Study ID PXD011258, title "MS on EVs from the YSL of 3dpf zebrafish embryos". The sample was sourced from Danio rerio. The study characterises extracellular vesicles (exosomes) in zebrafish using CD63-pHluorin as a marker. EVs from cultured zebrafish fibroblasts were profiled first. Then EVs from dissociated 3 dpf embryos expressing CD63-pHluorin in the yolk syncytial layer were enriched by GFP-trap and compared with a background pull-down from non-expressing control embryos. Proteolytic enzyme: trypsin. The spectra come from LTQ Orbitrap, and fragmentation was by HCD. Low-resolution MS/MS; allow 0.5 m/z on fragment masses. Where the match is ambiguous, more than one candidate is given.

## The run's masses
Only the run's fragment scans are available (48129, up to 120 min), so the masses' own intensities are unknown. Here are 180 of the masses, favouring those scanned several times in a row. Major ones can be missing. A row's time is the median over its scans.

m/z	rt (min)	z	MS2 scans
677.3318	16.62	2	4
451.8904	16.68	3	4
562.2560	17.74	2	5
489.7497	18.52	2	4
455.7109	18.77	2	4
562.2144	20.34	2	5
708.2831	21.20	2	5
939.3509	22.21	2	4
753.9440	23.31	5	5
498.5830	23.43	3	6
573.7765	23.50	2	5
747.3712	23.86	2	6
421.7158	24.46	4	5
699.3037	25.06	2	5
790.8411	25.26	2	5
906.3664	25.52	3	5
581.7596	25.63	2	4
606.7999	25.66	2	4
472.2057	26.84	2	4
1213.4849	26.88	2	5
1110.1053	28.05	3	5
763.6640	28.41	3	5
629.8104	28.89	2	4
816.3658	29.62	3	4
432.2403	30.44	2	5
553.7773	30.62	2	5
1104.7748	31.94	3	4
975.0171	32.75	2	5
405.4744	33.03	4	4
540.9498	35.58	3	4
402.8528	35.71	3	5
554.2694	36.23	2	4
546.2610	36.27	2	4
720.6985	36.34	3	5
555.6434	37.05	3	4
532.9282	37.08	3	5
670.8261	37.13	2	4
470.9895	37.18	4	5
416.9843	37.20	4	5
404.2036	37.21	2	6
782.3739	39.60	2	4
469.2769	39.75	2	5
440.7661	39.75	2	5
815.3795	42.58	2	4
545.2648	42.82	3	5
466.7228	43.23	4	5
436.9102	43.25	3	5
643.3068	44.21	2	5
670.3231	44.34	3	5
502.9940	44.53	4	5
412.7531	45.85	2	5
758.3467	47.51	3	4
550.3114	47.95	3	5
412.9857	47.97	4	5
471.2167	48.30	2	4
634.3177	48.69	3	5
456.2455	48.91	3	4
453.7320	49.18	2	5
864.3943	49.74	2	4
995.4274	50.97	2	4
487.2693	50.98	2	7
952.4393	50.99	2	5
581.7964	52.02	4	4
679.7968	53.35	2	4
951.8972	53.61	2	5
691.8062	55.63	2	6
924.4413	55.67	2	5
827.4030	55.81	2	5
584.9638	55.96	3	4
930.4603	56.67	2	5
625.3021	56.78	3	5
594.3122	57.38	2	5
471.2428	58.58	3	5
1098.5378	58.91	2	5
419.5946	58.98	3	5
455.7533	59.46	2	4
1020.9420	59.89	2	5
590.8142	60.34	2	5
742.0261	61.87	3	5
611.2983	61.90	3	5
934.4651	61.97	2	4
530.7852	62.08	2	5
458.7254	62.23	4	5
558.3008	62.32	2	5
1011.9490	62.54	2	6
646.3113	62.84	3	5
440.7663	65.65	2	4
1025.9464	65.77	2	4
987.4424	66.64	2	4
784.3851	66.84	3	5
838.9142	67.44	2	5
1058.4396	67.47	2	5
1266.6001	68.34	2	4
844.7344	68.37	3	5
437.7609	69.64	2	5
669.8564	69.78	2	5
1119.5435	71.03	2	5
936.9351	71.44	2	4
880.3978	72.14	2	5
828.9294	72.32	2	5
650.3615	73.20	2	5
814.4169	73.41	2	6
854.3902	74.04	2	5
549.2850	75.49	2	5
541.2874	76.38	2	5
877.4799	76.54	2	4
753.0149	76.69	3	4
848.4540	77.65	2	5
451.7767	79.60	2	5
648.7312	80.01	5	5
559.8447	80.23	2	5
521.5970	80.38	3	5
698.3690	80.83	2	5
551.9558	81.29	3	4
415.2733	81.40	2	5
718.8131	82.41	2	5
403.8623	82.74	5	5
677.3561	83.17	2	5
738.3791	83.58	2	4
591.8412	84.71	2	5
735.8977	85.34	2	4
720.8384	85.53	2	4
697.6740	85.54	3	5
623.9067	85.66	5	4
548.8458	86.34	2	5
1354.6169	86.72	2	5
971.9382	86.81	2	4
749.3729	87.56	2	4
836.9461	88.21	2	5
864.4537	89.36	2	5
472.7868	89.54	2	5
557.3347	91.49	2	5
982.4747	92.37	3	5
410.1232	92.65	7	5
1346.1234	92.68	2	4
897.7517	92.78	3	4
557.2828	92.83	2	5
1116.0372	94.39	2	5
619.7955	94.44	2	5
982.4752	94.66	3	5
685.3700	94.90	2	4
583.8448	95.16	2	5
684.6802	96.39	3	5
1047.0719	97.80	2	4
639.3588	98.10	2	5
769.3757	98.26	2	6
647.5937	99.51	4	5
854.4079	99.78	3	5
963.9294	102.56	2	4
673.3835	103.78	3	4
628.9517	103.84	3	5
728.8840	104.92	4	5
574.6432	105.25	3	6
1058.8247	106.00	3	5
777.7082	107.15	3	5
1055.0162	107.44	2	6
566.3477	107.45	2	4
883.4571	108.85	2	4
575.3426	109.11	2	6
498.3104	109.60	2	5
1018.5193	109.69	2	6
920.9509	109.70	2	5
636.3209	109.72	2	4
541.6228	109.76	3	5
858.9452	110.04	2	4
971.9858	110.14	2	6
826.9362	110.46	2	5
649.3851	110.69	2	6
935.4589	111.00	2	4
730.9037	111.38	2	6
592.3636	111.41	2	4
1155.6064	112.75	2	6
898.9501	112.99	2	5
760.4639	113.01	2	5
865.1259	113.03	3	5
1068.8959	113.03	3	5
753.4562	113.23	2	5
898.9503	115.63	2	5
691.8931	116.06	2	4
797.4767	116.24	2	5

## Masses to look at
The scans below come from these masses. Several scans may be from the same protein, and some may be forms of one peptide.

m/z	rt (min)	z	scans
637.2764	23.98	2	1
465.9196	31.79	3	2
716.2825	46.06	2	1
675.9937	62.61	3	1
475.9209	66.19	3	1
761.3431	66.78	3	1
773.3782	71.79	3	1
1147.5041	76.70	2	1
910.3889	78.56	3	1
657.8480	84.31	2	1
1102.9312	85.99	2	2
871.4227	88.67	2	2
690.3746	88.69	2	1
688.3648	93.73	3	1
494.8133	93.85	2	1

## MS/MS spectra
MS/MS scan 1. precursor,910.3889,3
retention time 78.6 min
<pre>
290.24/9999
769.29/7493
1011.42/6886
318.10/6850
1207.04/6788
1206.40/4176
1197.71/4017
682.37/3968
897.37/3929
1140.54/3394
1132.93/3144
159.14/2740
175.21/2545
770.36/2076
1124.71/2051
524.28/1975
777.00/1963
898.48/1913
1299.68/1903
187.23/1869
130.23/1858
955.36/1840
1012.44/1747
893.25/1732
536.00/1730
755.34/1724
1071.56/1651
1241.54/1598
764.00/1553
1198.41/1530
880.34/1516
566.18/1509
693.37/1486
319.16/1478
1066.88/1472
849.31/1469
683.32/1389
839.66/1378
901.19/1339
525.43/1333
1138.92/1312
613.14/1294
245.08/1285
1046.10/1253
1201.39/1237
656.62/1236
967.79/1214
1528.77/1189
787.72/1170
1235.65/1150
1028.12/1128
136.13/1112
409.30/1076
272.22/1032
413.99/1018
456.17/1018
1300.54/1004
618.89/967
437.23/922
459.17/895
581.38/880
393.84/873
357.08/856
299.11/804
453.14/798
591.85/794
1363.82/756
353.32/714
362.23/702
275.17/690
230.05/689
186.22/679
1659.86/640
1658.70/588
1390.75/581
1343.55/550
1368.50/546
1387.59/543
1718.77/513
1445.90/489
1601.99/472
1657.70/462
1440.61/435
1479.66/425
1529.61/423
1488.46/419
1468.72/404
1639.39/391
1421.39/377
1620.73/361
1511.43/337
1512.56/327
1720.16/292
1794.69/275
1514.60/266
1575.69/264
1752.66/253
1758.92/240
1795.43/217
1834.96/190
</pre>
Interpreted peaks: 175.21 = y1 +R; 290.24 = y2 +D; 437.23 = y3 +F; 524.28 = y4 +S; 682.37 = y6 +GT; 769.29 = y7 +S; 897.37 = y8 +Q; 1011.42 = y9 +N; 1140.54 = y10 +E; 1241.54 = y11 +T; 1528.77 = y14 +ADT; 1657.70 = y15 +E; 1794.69 = y16 +H; 1132.93 = y20²⁺; 1206.40 = y21²⁺ +F; 1299.68 = y22²⁺ +W; 318.10 = b2 +MW; 1201.39 = b9; 1387.59 = b11 +AD; 1488.46 = b12 +T; 1718.77 = b14 +TE; 272.22 = y2-H2O; 880.34 = y8-NH3; 1440.61 = y13-NH3; 1197.71 = y21-H2O²⁺; 159.14 = Imm-W; 683.32 = y6 M+1; 770.36 = y7 M+1; 898.48 = y8 M+1; 1012.44 = y9 M+1; 1529.61 = y14 M+1; 1658.70 = y15 M+1
Candidate peptides:
1) MWFDNQIHEADTTENQSGTSFDR (prob. 99%)

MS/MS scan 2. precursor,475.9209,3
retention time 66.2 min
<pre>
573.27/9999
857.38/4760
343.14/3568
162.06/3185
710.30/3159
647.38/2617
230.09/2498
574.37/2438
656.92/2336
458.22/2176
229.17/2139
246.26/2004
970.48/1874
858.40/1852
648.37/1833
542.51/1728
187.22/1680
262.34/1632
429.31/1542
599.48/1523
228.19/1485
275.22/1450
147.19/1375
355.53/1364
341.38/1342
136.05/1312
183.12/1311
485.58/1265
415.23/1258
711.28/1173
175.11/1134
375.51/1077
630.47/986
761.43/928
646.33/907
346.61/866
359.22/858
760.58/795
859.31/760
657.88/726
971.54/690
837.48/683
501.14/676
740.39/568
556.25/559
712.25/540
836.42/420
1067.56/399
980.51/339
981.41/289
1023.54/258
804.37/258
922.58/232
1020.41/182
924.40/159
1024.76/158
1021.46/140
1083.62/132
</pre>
Interpreted peaks: 175.11 = y1 +R; 246.26 = y2 +A; 573.27 = y5 +PTE; 710.30 = y6 +H; 355.53 = y6²⁺; 857.38 = y7 +F; 429.31 = y7²⁺; 970.48 = y8 +I; 485.58 = y8²⁺; 1083.62 = y9 +L; 542.51 = y9²⁺; 599.48 = y10²⁺ +N; 656.92 = y11²⁺ +D; 343.14 = b3 +IDN; 228.19 = y2-H2O; 458.22 = y4-H2O; 556.25 = y5-NH3; 346.61 = y6-H2O²⁺; 836.42 = b7-NH3; 574.37 = y5 M+1; 711.28 = y6 M+1; 858.40 = y7 M+1; 971.54 = y8 M+1
Candidate peptides:
1) IDNLIFHPTEAR (prob. 99%)

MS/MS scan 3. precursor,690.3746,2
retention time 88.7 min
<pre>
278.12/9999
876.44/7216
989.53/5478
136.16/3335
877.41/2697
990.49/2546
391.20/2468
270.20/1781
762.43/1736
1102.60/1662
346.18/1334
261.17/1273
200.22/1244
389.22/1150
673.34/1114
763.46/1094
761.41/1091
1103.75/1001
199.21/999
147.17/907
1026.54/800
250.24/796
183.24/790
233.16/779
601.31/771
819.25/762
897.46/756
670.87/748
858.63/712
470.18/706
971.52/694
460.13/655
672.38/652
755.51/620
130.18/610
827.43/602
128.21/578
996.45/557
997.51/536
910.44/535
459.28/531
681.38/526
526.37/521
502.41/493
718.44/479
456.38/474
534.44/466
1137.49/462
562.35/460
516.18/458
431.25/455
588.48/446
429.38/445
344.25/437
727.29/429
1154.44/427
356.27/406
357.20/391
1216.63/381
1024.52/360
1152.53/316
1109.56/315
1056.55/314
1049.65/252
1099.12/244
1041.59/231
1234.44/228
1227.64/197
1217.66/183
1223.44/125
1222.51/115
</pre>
Interpreted peaks: 147.17 = y1 +K; 389.22 = y3 +LE; 502.41 = y4 +I; 718.44 = y6 +DT; 876.44 = y8 +GT; 989.53 = y9 +L; 1102.60 = y10 +I; 278.12 = b2 +YN; 391.20 = b3 +I; 971.52 = y9-H2O; 261.17 = b2-NH3; 250.24 = a2; 681.38 = parent-H2O²⁺; 877.41 = y8 M+1; 990.49 = y9 M+1; 1103.75 = y10 M+1
Candidate peptides:
1) YNILGTDTILEK (prob. 99%)

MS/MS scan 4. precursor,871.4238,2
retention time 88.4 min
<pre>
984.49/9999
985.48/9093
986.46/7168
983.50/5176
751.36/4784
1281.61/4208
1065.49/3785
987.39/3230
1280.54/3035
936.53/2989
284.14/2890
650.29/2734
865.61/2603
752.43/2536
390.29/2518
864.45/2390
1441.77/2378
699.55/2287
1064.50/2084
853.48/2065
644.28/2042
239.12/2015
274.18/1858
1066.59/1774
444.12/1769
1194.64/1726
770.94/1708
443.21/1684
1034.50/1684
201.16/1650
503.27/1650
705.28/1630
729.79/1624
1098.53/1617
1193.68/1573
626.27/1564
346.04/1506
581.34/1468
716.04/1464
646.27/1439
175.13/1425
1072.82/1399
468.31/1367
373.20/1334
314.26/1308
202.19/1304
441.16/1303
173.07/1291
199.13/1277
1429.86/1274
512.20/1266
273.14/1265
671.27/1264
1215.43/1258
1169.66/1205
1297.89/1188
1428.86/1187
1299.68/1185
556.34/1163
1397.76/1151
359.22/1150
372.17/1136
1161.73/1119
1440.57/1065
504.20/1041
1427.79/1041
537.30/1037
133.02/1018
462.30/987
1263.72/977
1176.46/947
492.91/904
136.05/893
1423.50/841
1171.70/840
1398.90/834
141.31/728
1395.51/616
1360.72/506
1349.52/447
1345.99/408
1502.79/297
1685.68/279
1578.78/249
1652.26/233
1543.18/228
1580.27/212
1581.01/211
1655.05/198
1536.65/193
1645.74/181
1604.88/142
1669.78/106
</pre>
Interpreted peaks: 175.13 = y1 +R; 390.29 = y3 +NT; 503.27 = y4 +I; 650.29 = y5 +F; 751.36 = y6 +T; 864.45 = y7 +L; 468.31 = y8²⁺ +A; 1064.50 = y9 +E; 1193.68 = y10 +E; 1280.54 = y11 +S; 1440.57 = y12 +C(+57.02); 372.17 = y3-H2O; 373.20 = y3-NH3; 1536.65 = y13-NH3; 284.14 = b3-H2O; 444.12 = b4-H2O; 274.18 = a3; 752.43 = y6 M+1
Candidate peptides:
1) STLC(+57.02)SEEALTFINTR (prob. 98%)

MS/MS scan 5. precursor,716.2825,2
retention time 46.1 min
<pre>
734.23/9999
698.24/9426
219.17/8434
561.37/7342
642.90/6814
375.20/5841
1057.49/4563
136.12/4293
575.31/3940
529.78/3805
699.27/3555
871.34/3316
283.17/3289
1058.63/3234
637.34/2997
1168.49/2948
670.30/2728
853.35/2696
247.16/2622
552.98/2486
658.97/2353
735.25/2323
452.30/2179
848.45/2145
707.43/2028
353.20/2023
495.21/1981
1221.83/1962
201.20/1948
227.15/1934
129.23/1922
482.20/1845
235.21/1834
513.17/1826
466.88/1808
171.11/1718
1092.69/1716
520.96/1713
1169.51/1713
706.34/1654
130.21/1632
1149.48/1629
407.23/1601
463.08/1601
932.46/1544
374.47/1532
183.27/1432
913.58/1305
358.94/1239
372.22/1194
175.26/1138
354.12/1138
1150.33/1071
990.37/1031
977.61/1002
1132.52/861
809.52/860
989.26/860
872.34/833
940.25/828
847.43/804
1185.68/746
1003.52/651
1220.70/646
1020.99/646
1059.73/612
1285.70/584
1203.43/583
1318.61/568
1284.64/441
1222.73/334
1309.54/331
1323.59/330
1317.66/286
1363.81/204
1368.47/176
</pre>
Interpreted peaks: 283.17 = y2 +YT; 637.34 = y5 +HGC(+57.02); 734.23 = y6 +P; 871.34 = y7 +H; 1057.49 = y8 +W; 1185.68 = y9 +Q; 658.97 = y10²⁺ +M; 247.16 = b2 +DM; 375.20 = b3 +Q; 561.37 = b4 +W; 698.24 = b5 +H; 932.46 = b7 +PH; 466.88 = b7²⁺; 1149.48 = b9 +GC(+57.02); 575.31 = b9²⁺; 482.20 = y4-H2O; 853.35 = y7-H2O; 1168.49 = y9-NH3; 1132.52 = b9-NH3; 219.17 = a2; 670.30 = a5; 1284.64 = a10; 707.43 = parent-H2O²⁺; 136.12 = Imm-Y; 699.27 = b5 M+1; 735.25 = y6 M+1; 872.34 = y7 M+1; 1058.63 = y8 M+1; 1150.33 = b9 M+1; 1169.51 = y9-NH3 M+1
Candidate peptides:
1) DMQWHPHGC(+57.02)YT (prob. 99%)

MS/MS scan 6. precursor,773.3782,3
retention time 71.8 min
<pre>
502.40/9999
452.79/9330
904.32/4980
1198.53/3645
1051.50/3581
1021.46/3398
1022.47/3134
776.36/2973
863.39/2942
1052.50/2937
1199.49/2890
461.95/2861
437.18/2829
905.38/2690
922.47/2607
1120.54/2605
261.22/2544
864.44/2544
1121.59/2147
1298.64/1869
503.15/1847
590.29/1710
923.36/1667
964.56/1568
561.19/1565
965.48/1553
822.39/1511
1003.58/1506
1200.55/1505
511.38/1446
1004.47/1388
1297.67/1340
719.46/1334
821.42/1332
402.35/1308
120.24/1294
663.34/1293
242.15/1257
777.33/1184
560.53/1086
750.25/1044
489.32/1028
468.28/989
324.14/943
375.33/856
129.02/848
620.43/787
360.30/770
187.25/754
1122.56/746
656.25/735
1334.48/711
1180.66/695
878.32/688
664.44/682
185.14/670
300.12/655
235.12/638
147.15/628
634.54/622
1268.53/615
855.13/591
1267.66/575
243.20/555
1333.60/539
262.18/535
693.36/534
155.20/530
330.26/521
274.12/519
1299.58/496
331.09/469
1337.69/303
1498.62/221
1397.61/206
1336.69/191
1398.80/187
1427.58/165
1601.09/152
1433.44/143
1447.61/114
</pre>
Interpreted peaks: 147.15 = y1 +K; 261.22 = y2 +N; 489.32 = y4 +EV; 590.29 = y5 +T; 776.36 = y7 +GE; 863.39 = y8 +S; 964.56 = y9 +T; 1051.50 = y10 +S; 1198.53 = y11 +F; 1297.67 = y12 +V; 324.14 = b3 +HAD; 437.18 = b4 +I; 663.34 = b6 +PE; 750.25 = b7 +S; 821.42 = b8 +A; 922.47 = b9 +T; 461.95 = b9²⁺; 1021.46 = b10 +V; 511.38 = b10²⁺; 1120.54 = b11 +V; 561.19 = b11²⁺; 1267.66 = b12 +F; 634.54 = b12²⁺; 129.02 = y1-H2O; 904.32 = b9-H2O; 452.79 = b9-H2O²⁺; 502.40 = b10-H2O²⁺; 719.46 = y6 or b14-H2O²⁺; 120.24 = Imm-F; 664.44 = b6 M+1; 777.33 = y7 M+1; 905.38 = b9-H2O M+1; 923.36 = b9 M+1; 1052.50 = y10 M+1; 1121.59 = b11 M+1; 1199.49 = y11 M+1
Candidate peptides:
1) HADIPESATVVFSTSGETEVNK (prob. 99%)

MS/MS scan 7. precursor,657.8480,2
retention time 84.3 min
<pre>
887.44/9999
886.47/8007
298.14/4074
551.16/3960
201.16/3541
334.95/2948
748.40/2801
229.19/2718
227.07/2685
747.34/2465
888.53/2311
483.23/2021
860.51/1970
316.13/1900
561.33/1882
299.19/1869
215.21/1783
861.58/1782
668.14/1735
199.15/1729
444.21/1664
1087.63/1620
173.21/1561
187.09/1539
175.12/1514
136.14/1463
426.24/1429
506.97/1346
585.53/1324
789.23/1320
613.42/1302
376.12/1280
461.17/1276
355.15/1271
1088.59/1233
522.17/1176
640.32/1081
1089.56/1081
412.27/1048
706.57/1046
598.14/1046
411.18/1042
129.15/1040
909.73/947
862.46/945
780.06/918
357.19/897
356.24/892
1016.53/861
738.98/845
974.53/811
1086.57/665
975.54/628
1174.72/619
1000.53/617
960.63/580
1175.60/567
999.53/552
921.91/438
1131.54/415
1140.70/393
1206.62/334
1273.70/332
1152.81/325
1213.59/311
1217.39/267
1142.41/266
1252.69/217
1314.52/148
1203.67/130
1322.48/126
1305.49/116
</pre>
Interpreted peaks: 175.12 = y1 +R; 561.33 = y5; 886.47 = y8 +PEV; 999.53 = y9 +L; 1086.57 = y10 +S; 229.19 = b2 +DL; 316.13 = b3 +S; 1140.70 = b11; 357.19 = y3-H2O; 298.14 = b3-H2O; 411.18 = b4-H2O; 201.16 = a2
Candidate peptides:
1) DLSLPEVSVAER (prob. 85%)

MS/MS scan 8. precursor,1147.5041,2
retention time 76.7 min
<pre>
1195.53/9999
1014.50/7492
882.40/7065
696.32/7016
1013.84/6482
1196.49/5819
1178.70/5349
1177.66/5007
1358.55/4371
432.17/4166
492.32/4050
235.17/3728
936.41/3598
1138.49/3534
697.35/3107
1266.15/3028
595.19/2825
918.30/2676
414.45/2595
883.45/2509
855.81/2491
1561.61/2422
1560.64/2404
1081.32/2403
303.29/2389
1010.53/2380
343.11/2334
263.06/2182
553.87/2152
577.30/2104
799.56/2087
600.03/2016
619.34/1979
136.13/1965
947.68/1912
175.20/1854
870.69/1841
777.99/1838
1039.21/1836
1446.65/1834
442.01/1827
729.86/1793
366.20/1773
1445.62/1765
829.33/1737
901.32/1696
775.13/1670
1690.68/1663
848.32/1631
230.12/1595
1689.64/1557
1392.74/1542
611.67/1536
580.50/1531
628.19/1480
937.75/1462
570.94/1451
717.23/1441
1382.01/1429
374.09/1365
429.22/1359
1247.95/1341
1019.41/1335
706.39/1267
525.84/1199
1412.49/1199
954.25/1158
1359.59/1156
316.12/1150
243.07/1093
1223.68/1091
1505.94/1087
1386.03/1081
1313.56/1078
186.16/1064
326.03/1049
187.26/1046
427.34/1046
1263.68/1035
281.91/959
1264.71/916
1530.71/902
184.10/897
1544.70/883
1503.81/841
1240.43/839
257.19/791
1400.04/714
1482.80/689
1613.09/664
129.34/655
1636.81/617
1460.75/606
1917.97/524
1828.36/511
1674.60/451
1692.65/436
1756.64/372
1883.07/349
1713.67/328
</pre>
Interpreted peaks: 175.20 = y1 +R; 303.29 = y2 +Q; 432.17 = y3 +E; 595.19 = y4 +Y; 696.32 = y5 +T; 882.40 = y6 +W; 1010.53 = y7 +Q; 1195.53 = y9 +GQ; 1358.55 = y10 +Y; 1445.62 = y11 +S; 1560.64 = y12 +D; 1689.64 = y13 +E; 1917.97 = y15 +DL; 263.06 = b2 +YV; 492.32 = b4 +ND; 936.41 = b8; 1412.49 = b12; 717.23 = b6-NH3; 918.30 = b8-H2O; 235.17 = a2; 706.39 = a6; 577.30 = a5 or y4-H2O; 697.35 = y5 M+1; 883.45 = y6 M+1; 1196.49 = y9 M+1; 1359.59 = y10 M+1; 1446.65 = y11 M+1; 1561.61 = y12 M+1; 1690.68 = y13 M+1
Candidate peptides:
1) YVNDLEDSYGQQWTYEQR (prob. 99%)

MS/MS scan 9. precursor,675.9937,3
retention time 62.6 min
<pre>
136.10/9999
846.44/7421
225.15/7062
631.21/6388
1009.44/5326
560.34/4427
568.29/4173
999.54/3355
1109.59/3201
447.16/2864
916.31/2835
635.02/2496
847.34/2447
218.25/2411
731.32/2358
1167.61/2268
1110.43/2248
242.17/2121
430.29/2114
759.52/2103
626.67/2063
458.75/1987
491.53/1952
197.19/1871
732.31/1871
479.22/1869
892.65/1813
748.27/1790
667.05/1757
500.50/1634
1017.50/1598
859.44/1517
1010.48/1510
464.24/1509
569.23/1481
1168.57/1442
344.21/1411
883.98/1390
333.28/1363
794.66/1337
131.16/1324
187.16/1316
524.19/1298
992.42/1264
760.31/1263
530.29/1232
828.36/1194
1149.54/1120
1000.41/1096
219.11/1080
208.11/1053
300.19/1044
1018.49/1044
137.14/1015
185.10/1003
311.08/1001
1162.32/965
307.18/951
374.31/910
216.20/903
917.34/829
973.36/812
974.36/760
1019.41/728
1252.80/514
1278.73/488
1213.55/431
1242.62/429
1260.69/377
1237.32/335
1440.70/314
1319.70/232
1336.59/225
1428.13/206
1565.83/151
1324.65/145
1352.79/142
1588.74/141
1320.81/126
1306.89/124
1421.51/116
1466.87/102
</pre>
Interpreted peaks: 218.25 = y2 +AK; 333.28 = y3 +D; 447.16 = y4 +N; 560.34 = y5 +L; 631.21 = y6 +A; 759.52 = y7 +Q; 846.44 = y8 +S; 1009.44 = y9 +Y; 1167.61 = y11 +GT; 225.15 = b2 +SH; 568.29 = b5 +PVF; 731.32 = b6 +Y; 859.44 = b7 +Q; 916.31 = b8 +G; 458.75 = b8²⁺; 1017.50 = b9 +T; 828.36 = y8-H2O; 1278.73 = y12-NH3; 1440.70 = y13-H2O; 892.65 = y16-H2O²⁺; 999.54 = b9-H2O; 500.50 = b9-H2O²⁺; 197.19 = a2; 430.29 = b7²⁺ or y4-NH3; 136.10 = Imm-Y; 569.23 = b5 M+1; 917.34 = b8 M+1; 1000.41 = b9-H2O M+1; 1010.48 = y9 M+1; 1018.49 = b9 M+1; 1168.57 = y11 M+1
Candidate peptides:
1) SHPVFYQGTYSQALNDAK (prob. 99%)

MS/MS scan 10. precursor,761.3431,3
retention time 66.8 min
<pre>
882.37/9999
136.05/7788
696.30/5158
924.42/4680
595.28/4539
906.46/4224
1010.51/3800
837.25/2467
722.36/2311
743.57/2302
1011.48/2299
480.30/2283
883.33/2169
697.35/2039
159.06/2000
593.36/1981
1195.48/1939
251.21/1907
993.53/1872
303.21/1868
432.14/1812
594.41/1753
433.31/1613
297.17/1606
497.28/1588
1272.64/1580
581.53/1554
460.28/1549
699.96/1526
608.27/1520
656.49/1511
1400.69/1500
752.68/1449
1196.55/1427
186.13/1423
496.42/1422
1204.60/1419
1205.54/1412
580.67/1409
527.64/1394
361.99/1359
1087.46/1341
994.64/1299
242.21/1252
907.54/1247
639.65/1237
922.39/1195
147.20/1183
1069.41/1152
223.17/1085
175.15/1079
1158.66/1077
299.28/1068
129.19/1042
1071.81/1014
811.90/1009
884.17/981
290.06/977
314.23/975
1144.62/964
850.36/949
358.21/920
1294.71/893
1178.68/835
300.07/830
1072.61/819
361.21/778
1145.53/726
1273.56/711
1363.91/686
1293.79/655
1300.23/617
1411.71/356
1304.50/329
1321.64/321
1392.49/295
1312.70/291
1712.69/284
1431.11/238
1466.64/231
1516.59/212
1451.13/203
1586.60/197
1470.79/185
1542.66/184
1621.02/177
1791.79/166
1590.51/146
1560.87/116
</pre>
Interpreted peaks: 175.15 = y1 +R; 303.21 = y2 +Q; 432.14 = y3 +E; 595.28 = y4 +Y; 696.30 = y5 +T; 882.37 = y6 +W; 1010.51 = y7 +Q; 1195.48 = y9 +GQ; 251.21 = b2 +HI; 480.30 = b4 +ND; 593.36 = b5 +L; 297.17 = b5²⁺; 722.36 = b6 +E; 361.99 = b6²⁺; 924.42 = b8 +DS; 1087.46 = b9 +Y; 1144.62 = b10 +G; 1272.64 = b11 +Q; 1400.69 = b12 +Q; 1586.60 = b13 +W; 993.53 = y7-NH3; 906.46 = b8-H2O; 223.17 = a2; 136.05 = Imm-Y; 159.06 = Imm-W; 697.35 = y5 M+1; 883.33 = y6 M+1; 907.54 = b8-H2O M+1; 994.64 = y7-NH3 M+1; 1011.48 = y7 M+1; 1145.53 = b10 M+1; 1196.55 = y9 M+1; 1273.56 = b11 M+1
Candidate peptides:
1) HINDLEDSYGQQWTYEQR (prob. 99%)

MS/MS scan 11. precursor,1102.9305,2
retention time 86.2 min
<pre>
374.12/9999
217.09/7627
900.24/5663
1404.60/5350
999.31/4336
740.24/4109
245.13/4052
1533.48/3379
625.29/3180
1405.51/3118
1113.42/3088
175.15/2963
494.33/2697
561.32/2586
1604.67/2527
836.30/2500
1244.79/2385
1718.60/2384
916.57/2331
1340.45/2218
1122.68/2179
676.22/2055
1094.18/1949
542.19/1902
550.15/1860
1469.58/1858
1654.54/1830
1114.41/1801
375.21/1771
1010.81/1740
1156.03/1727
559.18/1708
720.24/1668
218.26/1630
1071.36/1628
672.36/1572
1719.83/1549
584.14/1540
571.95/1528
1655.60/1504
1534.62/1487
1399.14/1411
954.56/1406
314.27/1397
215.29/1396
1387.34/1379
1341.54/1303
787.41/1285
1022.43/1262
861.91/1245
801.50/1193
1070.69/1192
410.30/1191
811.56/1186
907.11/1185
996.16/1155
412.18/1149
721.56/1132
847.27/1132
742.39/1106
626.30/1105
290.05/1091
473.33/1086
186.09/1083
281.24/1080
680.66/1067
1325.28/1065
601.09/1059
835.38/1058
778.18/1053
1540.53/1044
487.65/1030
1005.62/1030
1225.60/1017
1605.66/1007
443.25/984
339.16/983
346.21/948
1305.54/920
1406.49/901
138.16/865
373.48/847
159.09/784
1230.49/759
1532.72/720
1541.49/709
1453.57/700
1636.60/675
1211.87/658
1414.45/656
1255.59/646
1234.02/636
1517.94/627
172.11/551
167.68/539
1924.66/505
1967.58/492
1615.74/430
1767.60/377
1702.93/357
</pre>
Interpreted peaks: 175.15 = y1 +R; 290.05 = y2 +D; 494.33 = y4 +GM(+15.99); 625.29 = y5 +M; 740.24 = y6 +D; 900.24 = y7 +C(+57.02); 999.31 = y8 +V; 1113.42 = y9 +N; 1404.60 = y11 +C(+57.02)M; 1533.48 = y12 +E; 1604.67 = y13 +A; 1718.60 = y14 +N; 916.57 = y15²⁺ +I; 245.13 = b2 +MI; 374.12 = b3 +E; 601.09 = b5 +IN; 672.36 = b6 +A; 801.50 = b7 +E; 1305.54 = b11; 584.14 = b5-NH3; 217.09 = a2; 346.21 = a3; 1094.18 = parent-H2O²⁺; 375.21 = b3 M+1; 626.30 = y5 M+1; 1114.41 = y9 M+1; 1405.51 = y11 M+1; 1534.62 = y12 M+1; 1605.66 = y13 M+1
Candidate peptides:
1) MIEINAEC(+57.02)MNVC(+57.02)DMGM(+15.99)DR (prob. 95%)
2) MIEINAEC(+57.02)MNVC(+57.02)DM(+15.99)GMDR (prob. 5%)
The site of the modification is ambiguous.

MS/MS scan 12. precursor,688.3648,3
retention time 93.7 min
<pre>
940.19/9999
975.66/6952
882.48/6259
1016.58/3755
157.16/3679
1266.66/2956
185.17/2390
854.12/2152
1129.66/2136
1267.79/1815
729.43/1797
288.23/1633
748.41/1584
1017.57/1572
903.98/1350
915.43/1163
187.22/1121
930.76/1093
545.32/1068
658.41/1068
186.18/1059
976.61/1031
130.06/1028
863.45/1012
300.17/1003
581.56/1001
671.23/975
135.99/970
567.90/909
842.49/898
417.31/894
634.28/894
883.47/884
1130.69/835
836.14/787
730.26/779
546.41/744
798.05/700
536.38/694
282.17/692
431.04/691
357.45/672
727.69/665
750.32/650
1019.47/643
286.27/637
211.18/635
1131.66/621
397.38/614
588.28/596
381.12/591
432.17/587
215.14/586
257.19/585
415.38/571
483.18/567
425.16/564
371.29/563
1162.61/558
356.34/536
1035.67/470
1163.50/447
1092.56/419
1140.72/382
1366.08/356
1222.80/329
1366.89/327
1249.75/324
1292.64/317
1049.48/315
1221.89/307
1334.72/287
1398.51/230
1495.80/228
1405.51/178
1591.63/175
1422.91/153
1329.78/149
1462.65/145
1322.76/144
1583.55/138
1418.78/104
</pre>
Interpreted peaks: 288.23 = y2 +LR; 417.31 = y3 +E; 545.32 = y4 +Q; 658.41 = y5 +L; 729.43 = y6 +A; 842.49 = y7 +I; 1016.58 = y9 +SS; 1129.66 = y10 +L; 1266.66 = y11 +H; 634.28 = y11²⁺; 748.41 = y13²⁺ +EV; 854.12 = y15²⁺ +PD; 882.48 = y16²⁺ +G; 940.19 = y17²⁺ +D; 975.66 = y18²⁺ +A; 185.17 = b2 +IA; 300.17 = b3 +D; 567.90 = b11²⁺; 1334.72 = b13 +SI; 1249.75 = y11-NH3; 282.17 = b3-H2O; 157.16 = a2 or y1-H2O; 730.26 = y6 M+1; 1017.57 = y9 M+1; 1130.69 = y10 M+1; 1267.79 = y11 M+1
Candidate peptides:
1) IADGPDEVHLSSIALQELR (prob. 99%)

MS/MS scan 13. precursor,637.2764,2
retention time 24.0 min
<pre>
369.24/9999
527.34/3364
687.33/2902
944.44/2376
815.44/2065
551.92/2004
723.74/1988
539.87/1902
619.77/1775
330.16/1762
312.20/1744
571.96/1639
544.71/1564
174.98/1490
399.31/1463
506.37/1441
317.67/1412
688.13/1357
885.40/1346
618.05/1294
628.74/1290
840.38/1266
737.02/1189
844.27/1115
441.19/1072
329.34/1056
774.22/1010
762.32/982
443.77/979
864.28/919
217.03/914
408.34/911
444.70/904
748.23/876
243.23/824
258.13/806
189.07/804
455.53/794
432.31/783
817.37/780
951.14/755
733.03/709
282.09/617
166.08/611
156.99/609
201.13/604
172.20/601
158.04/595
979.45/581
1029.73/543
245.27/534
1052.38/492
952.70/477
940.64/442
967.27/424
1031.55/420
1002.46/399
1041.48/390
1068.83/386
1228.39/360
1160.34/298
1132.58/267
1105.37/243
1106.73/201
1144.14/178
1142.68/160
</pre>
Interpreted peaks: 369.24 = y3 +PPR; 527.34 = y5 +SA; 687.33 = y6 +C(+57.02); 815.44 = y7 +Q; 408.34 = y7²⁺; 944.44 = y8 +E; 201.13 = b2 +(+42.01)-AS; 330.16 = b3 +E; 1002.46 = b9; 399.31 = y7-H2O²⁺; 571.96 = y10-H2O²⁺; 312.20 = b3-H2O; 441.19 = b4-H2O; 817.37 = b7-NH3; 688.13 = y6 M+1
Candidate peptides:
1) (+42.01)-ASEEQC(+57.02)SAPPR (prob. 99%)

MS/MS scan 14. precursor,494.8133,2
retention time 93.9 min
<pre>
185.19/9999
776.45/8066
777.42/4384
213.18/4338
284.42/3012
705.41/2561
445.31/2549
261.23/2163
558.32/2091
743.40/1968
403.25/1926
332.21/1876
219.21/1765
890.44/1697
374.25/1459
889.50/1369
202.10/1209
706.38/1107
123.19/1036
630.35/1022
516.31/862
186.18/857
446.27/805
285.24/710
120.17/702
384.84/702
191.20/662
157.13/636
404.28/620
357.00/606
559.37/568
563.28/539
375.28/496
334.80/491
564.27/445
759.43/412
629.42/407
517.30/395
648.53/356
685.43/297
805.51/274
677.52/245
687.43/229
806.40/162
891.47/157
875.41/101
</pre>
Interpreted peaks: 261.23 = y2 +NK; 374.25 = y3 +L; 445.31 = y4 +A; 558.32 = y5 +L; 705.41 = y6 +F; 776.45 = y7 +A; 889.50 = y8 +L; 213.18 = b2 +VL; 687.43 = y6-H2O; 759.43 = y7-NH3; 185.19 = a2; 403.25 = a4; 120.17 = Imm-F; 375.28 = y3 M+1; 446.27 = y4 M+1; 559.37 = y5 M+1; 706.38 = y6 M+1; 777.42 = y7 M+1
Candidate peptides:
1) VLAFLALNK (prob. 99%)

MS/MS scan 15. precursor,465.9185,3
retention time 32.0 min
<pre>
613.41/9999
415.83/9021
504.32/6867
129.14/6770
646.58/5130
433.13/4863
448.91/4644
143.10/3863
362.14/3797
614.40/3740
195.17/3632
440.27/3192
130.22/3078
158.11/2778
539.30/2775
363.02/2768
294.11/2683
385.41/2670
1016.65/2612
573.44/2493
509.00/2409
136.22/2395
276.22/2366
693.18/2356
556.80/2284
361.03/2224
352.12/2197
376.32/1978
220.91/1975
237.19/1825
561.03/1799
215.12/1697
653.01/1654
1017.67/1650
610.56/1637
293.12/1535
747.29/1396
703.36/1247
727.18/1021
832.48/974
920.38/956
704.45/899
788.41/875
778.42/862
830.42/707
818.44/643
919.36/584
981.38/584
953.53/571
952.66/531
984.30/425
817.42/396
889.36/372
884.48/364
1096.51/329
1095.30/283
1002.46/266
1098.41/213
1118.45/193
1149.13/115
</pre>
Interpreted peaks: -
Candidate peptides: no peptide assigned

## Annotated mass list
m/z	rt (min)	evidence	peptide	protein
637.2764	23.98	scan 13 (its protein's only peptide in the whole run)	(+42.01)-ASEEQC(+57.02)SAPPR	dolpp1 (rests on one peptide)
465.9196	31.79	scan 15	not assigned	-
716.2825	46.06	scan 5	DMQWHPHGC(+57.02)YT	crybb1l1
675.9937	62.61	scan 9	SHPVFYQGTYSQALNDAK	faf2
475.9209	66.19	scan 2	IDNLIFHPTEAR	acad11
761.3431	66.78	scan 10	HINDLEDSYGQQWTYEQR	a variant or close relative of atp1a1a.1
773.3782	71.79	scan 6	HADIPESATVVFSTSGETEVNK	slc3a2b
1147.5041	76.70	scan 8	YVNDLEDSYGQQWTYEQR	atp1a1a.1
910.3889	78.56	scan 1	MWFDNQIHEADTTENQSGTSFDR	atp1a1a.1
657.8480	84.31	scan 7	DLSLPEVSVAER	acad11
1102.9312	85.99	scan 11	MIEINAEC(+57.02)MNVC(+57.02)DMGM(+15.99)DR (site uncertain)	crybb1l1
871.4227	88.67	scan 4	STLC(+57.02)SEEALTFINTR	faf2
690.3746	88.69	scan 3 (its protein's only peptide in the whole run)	YNILGTDTILEK	hnrnpua (rests on one peptide)
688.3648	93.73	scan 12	IADGPDEVHLSSIALQELR	acad11
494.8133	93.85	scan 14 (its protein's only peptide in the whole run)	VLAFLALNK	noc2l (rests on one peptide)

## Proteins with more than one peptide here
- Scans 1, 8 and 10: 3 peptides of Sodium/potassium-transporting ATPase subunit alpha (atp1a1a.1, Q9DGL6) or of its close relatives.
- Scans 2, 7 and 12: 3 peptides of Acyl-CoA dehydrogenase family member 11 (acad11, Q7ZVN9). These scans cover residues 121-132, 215-226 and 741-759 of its 769 residues.
- Scans 4 and 9: 2 peptides of FAS-associated factor 2 (faf2, B3DID0). These scans cover residues 150-167 and 191-205 of its 445 residues.
- Scans 5 and 11: 2 peptides of Beta-crystallin B1 (crybb1l1, E7F8M1). These scans cover residues 44-61 and 205-215 of its 219 residues.